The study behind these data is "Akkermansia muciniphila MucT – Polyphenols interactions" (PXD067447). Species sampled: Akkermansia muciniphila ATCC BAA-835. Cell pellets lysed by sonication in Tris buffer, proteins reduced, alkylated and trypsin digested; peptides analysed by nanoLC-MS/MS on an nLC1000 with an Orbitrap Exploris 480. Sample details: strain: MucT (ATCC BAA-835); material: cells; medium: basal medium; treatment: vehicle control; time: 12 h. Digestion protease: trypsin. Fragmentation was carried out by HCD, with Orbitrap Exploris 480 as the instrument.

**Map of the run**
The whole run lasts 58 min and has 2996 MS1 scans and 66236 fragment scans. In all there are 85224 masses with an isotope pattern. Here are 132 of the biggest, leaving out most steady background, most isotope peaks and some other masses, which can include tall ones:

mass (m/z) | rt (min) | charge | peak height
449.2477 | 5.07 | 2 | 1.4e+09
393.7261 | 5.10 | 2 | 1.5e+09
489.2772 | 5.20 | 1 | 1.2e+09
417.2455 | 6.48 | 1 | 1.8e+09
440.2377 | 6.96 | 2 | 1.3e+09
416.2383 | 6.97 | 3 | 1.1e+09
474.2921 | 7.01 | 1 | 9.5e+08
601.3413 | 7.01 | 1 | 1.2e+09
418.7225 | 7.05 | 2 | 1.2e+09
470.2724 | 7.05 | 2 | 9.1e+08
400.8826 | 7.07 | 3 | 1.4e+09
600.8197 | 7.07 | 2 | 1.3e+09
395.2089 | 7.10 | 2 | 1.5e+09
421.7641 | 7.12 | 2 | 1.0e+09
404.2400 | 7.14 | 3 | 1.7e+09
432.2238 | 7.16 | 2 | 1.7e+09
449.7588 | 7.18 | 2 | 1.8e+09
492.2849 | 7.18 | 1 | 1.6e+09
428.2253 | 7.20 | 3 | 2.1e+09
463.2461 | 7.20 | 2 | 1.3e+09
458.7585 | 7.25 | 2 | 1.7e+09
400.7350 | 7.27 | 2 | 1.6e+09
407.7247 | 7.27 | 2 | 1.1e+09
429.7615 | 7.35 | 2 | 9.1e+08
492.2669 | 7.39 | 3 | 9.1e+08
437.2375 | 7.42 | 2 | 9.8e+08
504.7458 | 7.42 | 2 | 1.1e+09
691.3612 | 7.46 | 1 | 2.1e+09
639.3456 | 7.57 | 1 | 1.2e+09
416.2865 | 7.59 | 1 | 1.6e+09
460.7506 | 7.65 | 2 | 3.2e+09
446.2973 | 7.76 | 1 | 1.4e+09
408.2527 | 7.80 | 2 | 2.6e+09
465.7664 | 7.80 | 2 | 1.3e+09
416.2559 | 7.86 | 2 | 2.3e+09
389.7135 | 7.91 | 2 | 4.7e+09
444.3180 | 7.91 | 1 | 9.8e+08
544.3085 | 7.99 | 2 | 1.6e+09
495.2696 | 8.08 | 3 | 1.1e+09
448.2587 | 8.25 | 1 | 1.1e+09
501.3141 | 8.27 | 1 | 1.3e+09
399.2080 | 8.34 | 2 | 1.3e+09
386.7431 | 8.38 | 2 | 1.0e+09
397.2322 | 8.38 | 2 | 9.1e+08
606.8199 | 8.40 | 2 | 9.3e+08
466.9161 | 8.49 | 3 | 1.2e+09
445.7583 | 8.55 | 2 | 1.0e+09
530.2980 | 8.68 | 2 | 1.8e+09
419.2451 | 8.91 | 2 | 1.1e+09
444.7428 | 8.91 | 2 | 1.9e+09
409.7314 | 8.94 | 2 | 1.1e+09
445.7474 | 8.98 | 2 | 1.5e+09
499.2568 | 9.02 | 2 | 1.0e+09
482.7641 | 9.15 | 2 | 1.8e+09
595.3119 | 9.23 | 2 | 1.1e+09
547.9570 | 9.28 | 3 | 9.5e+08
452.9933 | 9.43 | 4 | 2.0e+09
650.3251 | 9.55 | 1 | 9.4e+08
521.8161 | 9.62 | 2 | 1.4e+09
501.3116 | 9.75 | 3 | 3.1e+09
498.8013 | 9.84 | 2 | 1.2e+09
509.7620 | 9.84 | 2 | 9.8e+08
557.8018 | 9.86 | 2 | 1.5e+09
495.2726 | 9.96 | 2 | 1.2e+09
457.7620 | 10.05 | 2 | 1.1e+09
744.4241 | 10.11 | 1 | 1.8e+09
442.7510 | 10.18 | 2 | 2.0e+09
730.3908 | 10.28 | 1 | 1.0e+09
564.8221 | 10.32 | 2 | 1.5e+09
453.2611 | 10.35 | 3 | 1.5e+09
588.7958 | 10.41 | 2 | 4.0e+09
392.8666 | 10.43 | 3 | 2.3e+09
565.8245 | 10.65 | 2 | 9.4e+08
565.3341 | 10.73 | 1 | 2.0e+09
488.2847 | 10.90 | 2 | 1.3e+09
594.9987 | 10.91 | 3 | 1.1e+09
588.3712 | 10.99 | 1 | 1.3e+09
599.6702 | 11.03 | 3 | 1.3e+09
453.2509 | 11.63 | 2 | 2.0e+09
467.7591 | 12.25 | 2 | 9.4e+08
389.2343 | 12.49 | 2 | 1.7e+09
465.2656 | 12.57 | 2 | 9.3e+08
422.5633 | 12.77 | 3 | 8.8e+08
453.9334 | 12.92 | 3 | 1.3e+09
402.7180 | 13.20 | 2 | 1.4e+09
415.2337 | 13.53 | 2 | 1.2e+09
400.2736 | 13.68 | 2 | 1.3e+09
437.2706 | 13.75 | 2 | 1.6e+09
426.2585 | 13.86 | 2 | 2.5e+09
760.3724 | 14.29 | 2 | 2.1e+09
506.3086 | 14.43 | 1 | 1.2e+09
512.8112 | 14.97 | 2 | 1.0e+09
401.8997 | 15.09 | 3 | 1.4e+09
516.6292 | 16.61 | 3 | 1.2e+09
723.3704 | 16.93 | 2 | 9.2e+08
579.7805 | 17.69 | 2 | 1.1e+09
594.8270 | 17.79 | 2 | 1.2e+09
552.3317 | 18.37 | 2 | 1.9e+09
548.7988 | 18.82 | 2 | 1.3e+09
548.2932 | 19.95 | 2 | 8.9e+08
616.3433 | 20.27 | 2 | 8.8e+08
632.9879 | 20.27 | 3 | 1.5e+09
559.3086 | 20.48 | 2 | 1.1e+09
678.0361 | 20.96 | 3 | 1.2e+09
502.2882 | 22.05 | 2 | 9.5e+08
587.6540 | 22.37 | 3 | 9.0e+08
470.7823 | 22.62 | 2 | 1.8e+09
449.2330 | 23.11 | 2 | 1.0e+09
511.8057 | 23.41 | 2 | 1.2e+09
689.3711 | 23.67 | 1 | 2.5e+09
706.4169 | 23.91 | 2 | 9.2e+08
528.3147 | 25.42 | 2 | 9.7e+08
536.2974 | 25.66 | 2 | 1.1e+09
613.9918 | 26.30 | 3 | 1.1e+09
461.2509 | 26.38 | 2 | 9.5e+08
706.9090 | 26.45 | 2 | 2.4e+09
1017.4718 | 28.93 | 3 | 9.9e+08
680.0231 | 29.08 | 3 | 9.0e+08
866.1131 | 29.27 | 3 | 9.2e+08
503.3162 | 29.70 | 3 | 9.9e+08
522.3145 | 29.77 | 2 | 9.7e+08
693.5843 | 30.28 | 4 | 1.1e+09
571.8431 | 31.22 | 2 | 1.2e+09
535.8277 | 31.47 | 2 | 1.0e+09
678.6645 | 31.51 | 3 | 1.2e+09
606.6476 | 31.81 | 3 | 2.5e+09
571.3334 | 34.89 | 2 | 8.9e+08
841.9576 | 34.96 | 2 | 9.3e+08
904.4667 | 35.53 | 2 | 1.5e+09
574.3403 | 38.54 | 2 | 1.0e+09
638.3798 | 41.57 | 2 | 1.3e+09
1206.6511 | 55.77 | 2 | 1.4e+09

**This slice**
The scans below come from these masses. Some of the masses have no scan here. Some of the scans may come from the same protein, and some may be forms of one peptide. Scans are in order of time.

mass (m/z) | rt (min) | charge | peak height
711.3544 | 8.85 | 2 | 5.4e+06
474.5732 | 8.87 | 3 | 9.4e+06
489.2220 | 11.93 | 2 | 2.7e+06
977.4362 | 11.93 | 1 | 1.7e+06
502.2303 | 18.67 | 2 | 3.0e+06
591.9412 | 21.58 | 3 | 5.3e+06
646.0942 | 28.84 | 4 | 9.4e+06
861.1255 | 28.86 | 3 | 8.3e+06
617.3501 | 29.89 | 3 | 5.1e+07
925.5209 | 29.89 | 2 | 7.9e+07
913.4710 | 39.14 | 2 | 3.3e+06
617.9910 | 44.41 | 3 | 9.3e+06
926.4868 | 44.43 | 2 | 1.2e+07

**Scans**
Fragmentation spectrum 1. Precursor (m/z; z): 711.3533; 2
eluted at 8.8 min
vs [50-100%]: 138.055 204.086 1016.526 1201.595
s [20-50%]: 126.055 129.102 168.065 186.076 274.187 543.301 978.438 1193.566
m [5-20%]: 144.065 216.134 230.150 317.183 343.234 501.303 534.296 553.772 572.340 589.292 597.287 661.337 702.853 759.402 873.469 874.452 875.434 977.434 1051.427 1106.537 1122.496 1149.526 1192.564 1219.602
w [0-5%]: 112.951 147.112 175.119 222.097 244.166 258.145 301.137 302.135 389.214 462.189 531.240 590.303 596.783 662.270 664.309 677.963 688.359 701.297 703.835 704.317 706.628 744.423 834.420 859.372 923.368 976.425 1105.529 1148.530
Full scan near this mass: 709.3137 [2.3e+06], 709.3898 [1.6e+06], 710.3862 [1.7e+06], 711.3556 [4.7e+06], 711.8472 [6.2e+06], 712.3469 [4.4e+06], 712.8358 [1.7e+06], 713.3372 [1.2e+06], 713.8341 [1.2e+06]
Annotated peaks:
- y1, 175.119
- y2, 274.187
- y3, 389.214
- y5, 589.292
- y6, 688.359
- y7, 759.402
- y9, 977.434
- y10, 1105.529
- y11, 1192.564
- y11(2+), 596.783
- b2, 230.150
- b3, 317.183
- b11, 1148.530
Match: TKSKCDAVAEDVR
Confidence: probable, 90%
Other contenders: none found
From: Saccharopine dehydrogenase (Amuc_0148, B2ULU8)

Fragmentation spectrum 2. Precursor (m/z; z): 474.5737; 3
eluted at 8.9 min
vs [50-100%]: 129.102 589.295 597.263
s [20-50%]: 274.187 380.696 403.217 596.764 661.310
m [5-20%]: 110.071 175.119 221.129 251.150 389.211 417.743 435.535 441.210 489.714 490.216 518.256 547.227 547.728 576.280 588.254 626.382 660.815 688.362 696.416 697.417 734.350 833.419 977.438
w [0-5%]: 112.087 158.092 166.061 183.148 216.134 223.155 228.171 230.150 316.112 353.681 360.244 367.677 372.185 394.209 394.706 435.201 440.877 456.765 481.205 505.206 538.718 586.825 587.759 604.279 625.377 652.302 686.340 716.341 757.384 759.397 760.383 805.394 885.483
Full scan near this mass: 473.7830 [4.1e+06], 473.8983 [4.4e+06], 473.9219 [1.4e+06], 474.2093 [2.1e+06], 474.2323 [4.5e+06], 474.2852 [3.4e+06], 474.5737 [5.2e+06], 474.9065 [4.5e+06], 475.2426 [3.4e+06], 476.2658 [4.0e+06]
The same neutral mass as scan 1, in a different charge state and at about the same time. The peaks in common include scan 1's b2, y1, y2, y3, y5, y6, y7 and y9.
Annotated peaks:
- y1, 175.119
- y2, 274.187
- y3, 389.211
- y4, 518.256
- y5, 589.295
- y6, 688.362
- y7, 759.397
- y9, 977.438
- b2, 230.150
- b7, 734.350
- b7(2+), 367.677
- b8, 833.419
- y1-17, 158.092
- y3-17, 372.185
- b7-18, 716.341
- int(AED), 316.112
- Imm-R-17, 112.087
Match: TKSKCDAVAEDVR
Confidence: confident, 99%
Other contenders: none found
From: Saccharopine dehydrogenase (Amuc_0148, B2ULU8)

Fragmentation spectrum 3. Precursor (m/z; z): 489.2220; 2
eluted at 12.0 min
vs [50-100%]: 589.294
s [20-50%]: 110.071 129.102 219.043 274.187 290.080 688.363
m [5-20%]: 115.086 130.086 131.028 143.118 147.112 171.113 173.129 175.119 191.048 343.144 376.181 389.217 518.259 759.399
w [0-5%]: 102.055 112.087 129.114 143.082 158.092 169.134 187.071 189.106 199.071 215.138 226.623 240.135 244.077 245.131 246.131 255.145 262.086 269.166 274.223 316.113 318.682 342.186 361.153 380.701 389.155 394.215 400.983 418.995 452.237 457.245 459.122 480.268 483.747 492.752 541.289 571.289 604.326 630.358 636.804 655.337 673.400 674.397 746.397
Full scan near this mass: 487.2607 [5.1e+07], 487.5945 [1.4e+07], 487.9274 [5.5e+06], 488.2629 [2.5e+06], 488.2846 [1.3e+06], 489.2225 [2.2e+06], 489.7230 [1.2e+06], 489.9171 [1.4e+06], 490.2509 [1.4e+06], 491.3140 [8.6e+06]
Relative to scan 1, the neutral mass is about 444.26 Da lighter. Recurring here: scan 1's y1, y2, y3, y5, y6 and y7.
Annotated peaks:
- y1, 175.119
- y2, 274.187
- y3, 389.217
- y4, 518.259
- y5, 589.294
- y6, 688.363
- y7, 759.399
- b2, 219.043
- b3, 290.080
- y1-17, 158.092
- y5-18, 571.289
- a2, 191.048
- a3, 262.086
- int(AV-28), 143.118
- int(AV), 171.113
- int(DA), 187.071
- int(AED), 316.113
- Imm-E, 102.055
- Imm-R-17, 112.087
- Imm-R, 129.114
Match: CDAVAEDVR
Confidence: confident, 99%
Other contenders: none found
From: Saccharopine dehydrogenase (Amuc_0148, B2ULU8)

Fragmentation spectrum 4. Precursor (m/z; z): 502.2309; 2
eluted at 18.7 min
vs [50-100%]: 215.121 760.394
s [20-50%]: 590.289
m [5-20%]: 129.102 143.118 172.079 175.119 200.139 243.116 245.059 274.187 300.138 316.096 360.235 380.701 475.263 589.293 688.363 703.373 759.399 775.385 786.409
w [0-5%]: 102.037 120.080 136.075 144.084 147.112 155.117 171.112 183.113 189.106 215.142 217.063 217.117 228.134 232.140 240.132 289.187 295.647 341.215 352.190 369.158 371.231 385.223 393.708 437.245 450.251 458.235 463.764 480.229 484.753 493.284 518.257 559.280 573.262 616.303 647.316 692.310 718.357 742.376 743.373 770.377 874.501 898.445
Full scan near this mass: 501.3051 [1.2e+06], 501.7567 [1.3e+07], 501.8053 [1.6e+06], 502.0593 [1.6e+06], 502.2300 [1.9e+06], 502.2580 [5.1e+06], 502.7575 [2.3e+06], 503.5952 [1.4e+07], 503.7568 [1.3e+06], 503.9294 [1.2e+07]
Annotated peaks:
- y1, 175.119
- y2, 274.187
- y4, 518.257
- y5, 589.293
- y6, 688.363
- y7, 759.399
- b2, 245.059
- b3, 316.096
- y7-17, 742.376
- a1, 102.037
- a2, 217.063
Match: (+26)-CDAVAEDVR
Confidence: possible, 40%
Other contenders: another sequence or form (possible, 60%)
From: Saccharopine dehydrogenase (Amuc_0148, B2ULU8), if the peptide is right

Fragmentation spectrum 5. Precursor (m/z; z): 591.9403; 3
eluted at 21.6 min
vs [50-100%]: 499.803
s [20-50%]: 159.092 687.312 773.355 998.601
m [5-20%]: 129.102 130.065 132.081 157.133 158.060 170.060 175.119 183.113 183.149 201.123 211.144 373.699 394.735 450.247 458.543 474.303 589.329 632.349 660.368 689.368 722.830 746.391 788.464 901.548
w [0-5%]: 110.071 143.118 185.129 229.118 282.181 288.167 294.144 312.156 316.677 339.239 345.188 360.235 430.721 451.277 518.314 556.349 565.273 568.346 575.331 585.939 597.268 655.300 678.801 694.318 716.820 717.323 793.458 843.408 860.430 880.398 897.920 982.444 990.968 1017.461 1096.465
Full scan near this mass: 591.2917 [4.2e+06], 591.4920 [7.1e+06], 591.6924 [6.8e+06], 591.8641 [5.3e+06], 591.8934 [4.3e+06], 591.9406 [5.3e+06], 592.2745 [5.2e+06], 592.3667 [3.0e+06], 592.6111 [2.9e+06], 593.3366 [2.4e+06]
Annotated peaks:
- y1, 175.119
- y4, 450.247
- y5, 565.273
- y6, 694.318
- y7, 880.398
- y8, 1017.461
- y11(2+), 687.312
- y12(2+), 722.830
- y13(2+), 773.355
- b2, 229.118
- y11-17(2+), 678.801
- b3-18, 312.156
- a2, 201.123
- parent-18(3+), 585.939
- Imm-H, 110.071
- Imm-W, 159.092
Match: EVTAPCRHWEDGAFR
Confidence: probable, 90%
Other contenders: none found
From: Saccharopine dehydrogenase (Amuc_0148, B2ULU8)
Likely interfering peptide: ALPLKADSIVR/2 at m/z 591.86, with b2 185.129, b3 282.181, y4 474.303, y5 589.329, y6 660.368, y7 788.464, y8 901.548, y9 998.601

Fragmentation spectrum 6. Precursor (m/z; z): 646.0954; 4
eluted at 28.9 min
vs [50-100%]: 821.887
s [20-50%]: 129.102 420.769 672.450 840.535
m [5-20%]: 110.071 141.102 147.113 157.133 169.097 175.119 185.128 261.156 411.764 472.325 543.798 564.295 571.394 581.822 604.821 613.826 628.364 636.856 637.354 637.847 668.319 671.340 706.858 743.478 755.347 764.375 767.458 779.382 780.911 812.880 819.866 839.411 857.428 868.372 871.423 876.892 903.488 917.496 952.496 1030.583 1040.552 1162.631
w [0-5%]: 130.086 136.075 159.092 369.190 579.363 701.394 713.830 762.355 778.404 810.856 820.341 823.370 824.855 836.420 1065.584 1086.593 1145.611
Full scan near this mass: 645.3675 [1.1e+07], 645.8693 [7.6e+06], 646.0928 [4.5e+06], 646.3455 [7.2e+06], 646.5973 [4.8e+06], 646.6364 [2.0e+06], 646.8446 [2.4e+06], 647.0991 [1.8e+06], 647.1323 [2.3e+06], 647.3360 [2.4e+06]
Annotated peaks:
- y1, 175.119
- y4, 472.325
- y5, 571.394
- y7, 743.478
- y8, 840.535
- y8(2+), 420.769
- b7, 701.394
- b9, 903.488
- b10, 1040.552
- b11(2+), 564.295
- b12(2+), 613.826
- b13(2+), 671.340
- b14(2+), 706.858
- b15(2+), 764.375
- b16(2+), 821.887
- b17(2+), 871.423
- y8-18(2+), 411.764
- b12-18(2+), 604.821
- b16-18(2+), 812.880
- int(PA-28), 141.102
- int(AL-28), 157.133
- int(PA), 169.097
- int(AL), 185.128
- Imm-H, 110.071
Match: SRTGVSITTHSVDADDVPATVALIR
Confidence: confident, 99%
Other contenders: none found
From: Saccharopine dehydrogenase (Amuc_0148, B2ULU8)

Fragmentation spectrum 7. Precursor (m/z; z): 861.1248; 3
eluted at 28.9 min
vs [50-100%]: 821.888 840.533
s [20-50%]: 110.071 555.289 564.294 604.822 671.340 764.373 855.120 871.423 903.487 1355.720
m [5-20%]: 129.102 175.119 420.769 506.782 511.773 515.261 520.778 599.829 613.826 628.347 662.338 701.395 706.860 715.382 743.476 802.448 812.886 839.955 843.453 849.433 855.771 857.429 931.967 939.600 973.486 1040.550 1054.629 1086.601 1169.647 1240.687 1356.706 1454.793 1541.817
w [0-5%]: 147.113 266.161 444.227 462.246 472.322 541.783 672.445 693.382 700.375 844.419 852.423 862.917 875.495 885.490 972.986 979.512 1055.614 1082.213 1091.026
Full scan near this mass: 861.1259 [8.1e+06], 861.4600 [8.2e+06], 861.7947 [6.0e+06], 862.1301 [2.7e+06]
Same neutral mass as scan 6, at another charge and at about the same time. Recurring here: that scan's b15(2+), b16(2+), b17(2+), y1, y4, y7, y8 and y8(2+).
Annotated peaks:
- y1, 175.119
- y4, 472.322
- y6, 672.445
- y7, 743.476
- y8, 840.533
- y8(2+), 420.769
- y9, 939.600
- y10, 1054.629
- y11, 1169.647
- y12, 1240.687
- y13, 1355.720
- y14, 1454.793
- y15, 1541.817
- b7, 701.395
- b8, 802.448
- b9, 903.487
- b10, 1040.550
- b10(2+), 520.778
- b11(2+), 564.294
- b12(2+), 613.826
- b13(2+), 671.340
- b14(2+), 706.860
- b15(2+), 764.373
- b16(2+), 821.888
- b17(2+), 871.423
- b9-18, 885.490
- b10-18(2+), 511.773
- b11-18(2+), 555.289
- b12-18(2+), 604.822
- b13-18(2+), 662.338
- b16-18(2+), 812.886
- b17-17(2+), 862.917
- a9, 875.495
- parent-18(3+), 855.120
- Imm-H, 110.071
Match: SRTGVSITTHSVDADDVPATVALIR
Confidence: confident, 99%
Other contenders: none found
From: Saccharopine dehydrogenase (Amuc_0148, B2ULU8)

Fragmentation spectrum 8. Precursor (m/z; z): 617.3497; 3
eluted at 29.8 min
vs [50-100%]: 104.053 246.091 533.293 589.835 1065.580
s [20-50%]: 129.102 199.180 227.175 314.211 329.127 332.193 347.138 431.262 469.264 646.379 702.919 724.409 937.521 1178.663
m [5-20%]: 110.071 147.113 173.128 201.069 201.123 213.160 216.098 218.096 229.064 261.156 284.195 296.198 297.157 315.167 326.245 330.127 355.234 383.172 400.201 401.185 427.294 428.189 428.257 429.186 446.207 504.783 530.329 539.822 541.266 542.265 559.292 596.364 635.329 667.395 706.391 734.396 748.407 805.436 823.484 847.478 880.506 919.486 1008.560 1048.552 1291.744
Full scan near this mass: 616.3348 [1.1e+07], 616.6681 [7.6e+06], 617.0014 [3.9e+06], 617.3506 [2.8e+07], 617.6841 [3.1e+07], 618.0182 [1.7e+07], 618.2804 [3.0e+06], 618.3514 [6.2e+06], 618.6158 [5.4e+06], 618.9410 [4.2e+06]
Annotated peaks:
- y1, 147.113
- y2, 261.156
- y3, 332.193
- y4, 431.262
- y5, 530.329
- y6, 667.395
- y7, 724.409
- y8, 823.484
- y9, 880.506
- y10, 937.521
- y10(2+), 469.264
- y11, 1008.560
- y11(2+), 504.783
- y12, 1065.580
- y12(2+), 533.293
- y13, 1178.663
- y13(2+), 589.835
- y14, 1291.744
- y14(2+), 646.379
- y15(2+), 702.919
- b2, 246.091
- b3, 347.138
- b4, 446.207
- b5, 559.292
- y1-18, 129.102
- y3-17, 315.167
- y12-17, 1048.552
- b2-17, 229.064
- b3-18, 329.127
- b5-17, 542.265
- a2, 218.096
- int(TV-28), 173.128
- int(LI-28), 199.180
- int(TV), 201.123
- int(VL), 213.160
- int(NT), 216.098
- int(LI), 227.175
- int(IIG), 284.195
- int(VLI), 326.245
- int(IIGA), 355.234
- int(TVLI), 427.294
- Imm-M, 104.053
- Imm-H, 110.071
Match: MNTVLIIGAGGVGHVVANK
Confidence: confident, 99%
Other contenders: none found
From: Saccharopine dehydrogenase (Amuc_0148, B2ULU8)

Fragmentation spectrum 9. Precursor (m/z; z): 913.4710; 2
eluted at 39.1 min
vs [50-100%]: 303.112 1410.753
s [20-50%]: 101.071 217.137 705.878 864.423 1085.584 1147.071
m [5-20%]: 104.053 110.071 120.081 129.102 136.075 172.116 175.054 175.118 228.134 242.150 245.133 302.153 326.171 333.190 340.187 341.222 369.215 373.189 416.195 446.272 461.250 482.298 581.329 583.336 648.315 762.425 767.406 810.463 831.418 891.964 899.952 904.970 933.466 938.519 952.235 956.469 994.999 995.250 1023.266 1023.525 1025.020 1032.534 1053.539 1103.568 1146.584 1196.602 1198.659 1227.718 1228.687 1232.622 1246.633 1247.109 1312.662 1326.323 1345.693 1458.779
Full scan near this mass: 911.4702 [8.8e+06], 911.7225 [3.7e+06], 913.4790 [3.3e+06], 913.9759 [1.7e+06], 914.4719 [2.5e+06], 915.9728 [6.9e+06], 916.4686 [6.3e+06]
Annotated peaks:
- y1, 175.118
- y3, 333.190
- y4, 446.272
- y5, 583.336
- y7, 810.463
- y8, 938.519
- y9, 1085.584
- y10, 1198.659
- y12, 1410.753
- y12(2+), 705.878
- y13(2+), 762.425
- b2, 175.054
- b3, 303.112
- b4, 416.195
- y8-17(2+), 461.250
- parent-17(2+), 904.970
- int(NI), 228.134
- int(QL), 242.150
- int(LPD), 326.171
- Imm-Q, 101.071
- Imm-H, 110.071
- Imm-F, 120.081
Match: CAQLPDIFQNIHLASR
Confidence: confident, 99%
Other contenders: none found
From: Saccharopine dehydrogenase (Amuc_0148, B2ULU8)

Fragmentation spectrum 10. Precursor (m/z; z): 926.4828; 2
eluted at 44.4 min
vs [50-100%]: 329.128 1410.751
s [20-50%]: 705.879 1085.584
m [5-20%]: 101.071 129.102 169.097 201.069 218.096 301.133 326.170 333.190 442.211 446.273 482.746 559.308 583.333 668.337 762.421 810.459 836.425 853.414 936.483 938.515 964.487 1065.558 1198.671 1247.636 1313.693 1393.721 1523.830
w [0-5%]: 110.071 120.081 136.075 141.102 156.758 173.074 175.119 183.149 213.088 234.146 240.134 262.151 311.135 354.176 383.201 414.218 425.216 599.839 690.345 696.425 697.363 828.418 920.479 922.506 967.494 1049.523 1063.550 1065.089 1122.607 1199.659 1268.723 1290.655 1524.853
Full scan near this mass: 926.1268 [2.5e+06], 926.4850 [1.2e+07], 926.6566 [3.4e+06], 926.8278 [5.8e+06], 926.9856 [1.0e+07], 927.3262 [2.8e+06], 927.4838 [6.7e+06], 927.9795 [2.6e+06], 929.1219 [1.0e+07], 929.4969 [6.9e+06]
Compared with scan 9, this peptide measures about 26.02 Da heavier. The peaks in common include that scan's y5, y7, y8, y9, y10, y12, y12(2+) and y13(2+). Moved by the same mass: scan 9's b3 to 329.128, b4 to 442.211.
Annotated peaks:
- y1, 175.119
- y2, 262.151
- y3, 333.190
- y4, 446.273
- y5, 583.333
- y7, 810.459
- y8, 938.515
- y9, 1085.584
- y10, 1198.671
- y10(2+), 599.839
- y11, 1313.693
- y12, 1410.751
- y12(2+), 705.879
- y13, 1523.830
- y13(2+), 762.421
- b2, 201.069
- b3, 329.128
- b4, 442.211
- y12-17, 1393.721
- y12-17(2+), 697.363
- a2, 173.074
- a3, 301.133
- a4, 414.218
- int(PD), 213.088
- int(LPD), 326.170
- Imm-Q, 101.071
- Imm-H, 110.071
- Imm-F, 120.081
Match: (+26)-CAQLPDIFQNIHLASR
Confidence: probable, 90%
Other contenders: none found
From: Saccharopine dehydrogenase (Amuc_0148, B2ULU8)

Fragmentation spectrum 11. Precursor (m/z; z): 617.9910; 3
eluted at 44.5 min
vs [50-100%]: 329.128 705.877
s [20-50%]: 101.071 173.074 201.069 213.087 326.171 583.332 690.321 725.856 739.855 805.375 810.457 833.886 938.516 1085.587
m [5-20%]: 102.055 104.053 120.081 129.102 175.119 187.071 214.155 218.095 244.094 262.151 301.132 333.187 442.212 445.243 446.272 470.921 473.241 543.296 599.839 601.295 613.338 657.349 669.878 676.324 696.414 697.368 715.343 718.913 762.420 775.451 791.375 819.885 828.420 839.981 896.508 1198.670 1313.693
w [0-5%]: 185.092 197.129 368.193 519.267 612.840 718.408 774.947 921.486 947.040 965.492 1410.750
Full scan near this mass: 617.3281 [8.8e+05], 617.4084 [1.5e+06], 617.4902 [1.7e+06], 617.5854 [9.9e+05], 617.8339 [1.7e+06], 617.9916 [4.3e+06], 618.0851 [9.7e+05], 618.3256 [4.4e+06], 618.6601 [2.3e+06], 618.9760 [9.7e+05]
Same neutral mass as scan 10, at another charge and at about the same time. Shared peaks include scan 10's y8, y9, y10, y10(2+), y11, y12, y12(2+) and y13(2+).
Annotated peaks:
- y1, 175.119
- y2, 262.151
- y3, 333.187
- y4, 446.272
- y5, 583.332
- y6, 696.414
- y7, 810.457
- y8, 938.516
- y9, 1085.587
- y9(2+), 543.296
- y10, 1198.670
- y10(2+), 599.839
- y11, 1313.693
- y11(2+), 657.349
- y12, 1410.750
- y12(2+), 705.877
- y13(2+), 762.420
- b2, 201.069
- b3, 329.128
- b4, 442.212
- y8-17, 921.486
- y12-17(2+), 697.368
- a2, 173.074
- a3, 301.132
- int(PD-28), 185.092
- int(PD), 213.087
- int(LPD), 326.171
- int(PDIF), 473.241
- int(PDIFQ), 601.295
- int(PDIFQN), 715.343
- Imm-Q, 101.071
- Imm-F, 120.081
Match: (+26)-CAQLPDIFQNIHLASR
Confidence: probable, 90%
Other contenders: none found
From: Saccharopine dehydrogenase (Amuc_0148, B2ULU8)

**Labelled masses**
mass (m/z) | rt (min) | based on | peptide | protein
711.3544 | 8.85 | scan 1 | TKSKCDAVAEDVR | Saccharopine dehydrogenase (B2ULU8)
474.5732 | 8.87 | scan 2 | TKSKCDAVAEDVR | Saccharopine dehydrogenase (B2ULU8)
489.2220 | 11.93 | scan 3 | CDAVAEDVR | Saccharopine dehydrogenase (B2ULU8)
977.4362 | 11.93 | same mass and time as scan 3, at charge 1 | CDAVAEDVR | Saccharopine dehydrogenase (B2ULU8)
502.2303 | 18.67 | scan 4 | (+26)-CDAVAEDVR (only a guess) | Saccharopine dehydrogenase (B2ULU8), if the peptide is right
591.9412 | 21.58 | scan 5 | EVTAPCRHWEDGAFR | Saccharopine dehydrogenase (B2ULU8)
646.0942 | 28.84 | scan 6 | SRTGVSITTHSVDADDVPATVALIR | Saccharopine dehydrogenase (B2ULU8)
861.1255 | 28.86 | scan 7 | SRTGVSITTHSVDADDVPATVALIR | Saccharopine dehydrogenase (B2ULU8)
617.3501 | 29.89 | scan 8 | MNTVLIIGAGGVGHVVANK | Saccharopine dehydrogenase (B2ULU8)
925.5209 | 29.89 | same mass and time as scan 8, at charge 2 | MNTVLIIGAGGVGHVVANK | Saccharopine dehydrogenase (B2ULU8)
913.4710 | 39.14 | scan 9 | CAQLPDIFQNIHLASR | Saccharopine dehydrogenase (B2ULU8)
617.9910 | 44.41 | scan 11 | (+26)-CAQLPDIFQNIHLASR | Saccharopine dehydrogenase (B2ULU8)
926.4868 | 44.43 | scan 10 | (+26)-CAQLPDIFQNIHLASR | Saccharopine dehydrogenase (B2ULU8)

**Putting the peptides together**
- Scans 1, 2, 3, 5, 6, 7, 8, 9, 10 and 11: 6 peptides of Saccharopine dehydrogenase (Amuc_0148, B2ULU8). These scans cover residues 1-73 and 191-205 of its 409 residues. Scan 4 may belong here too.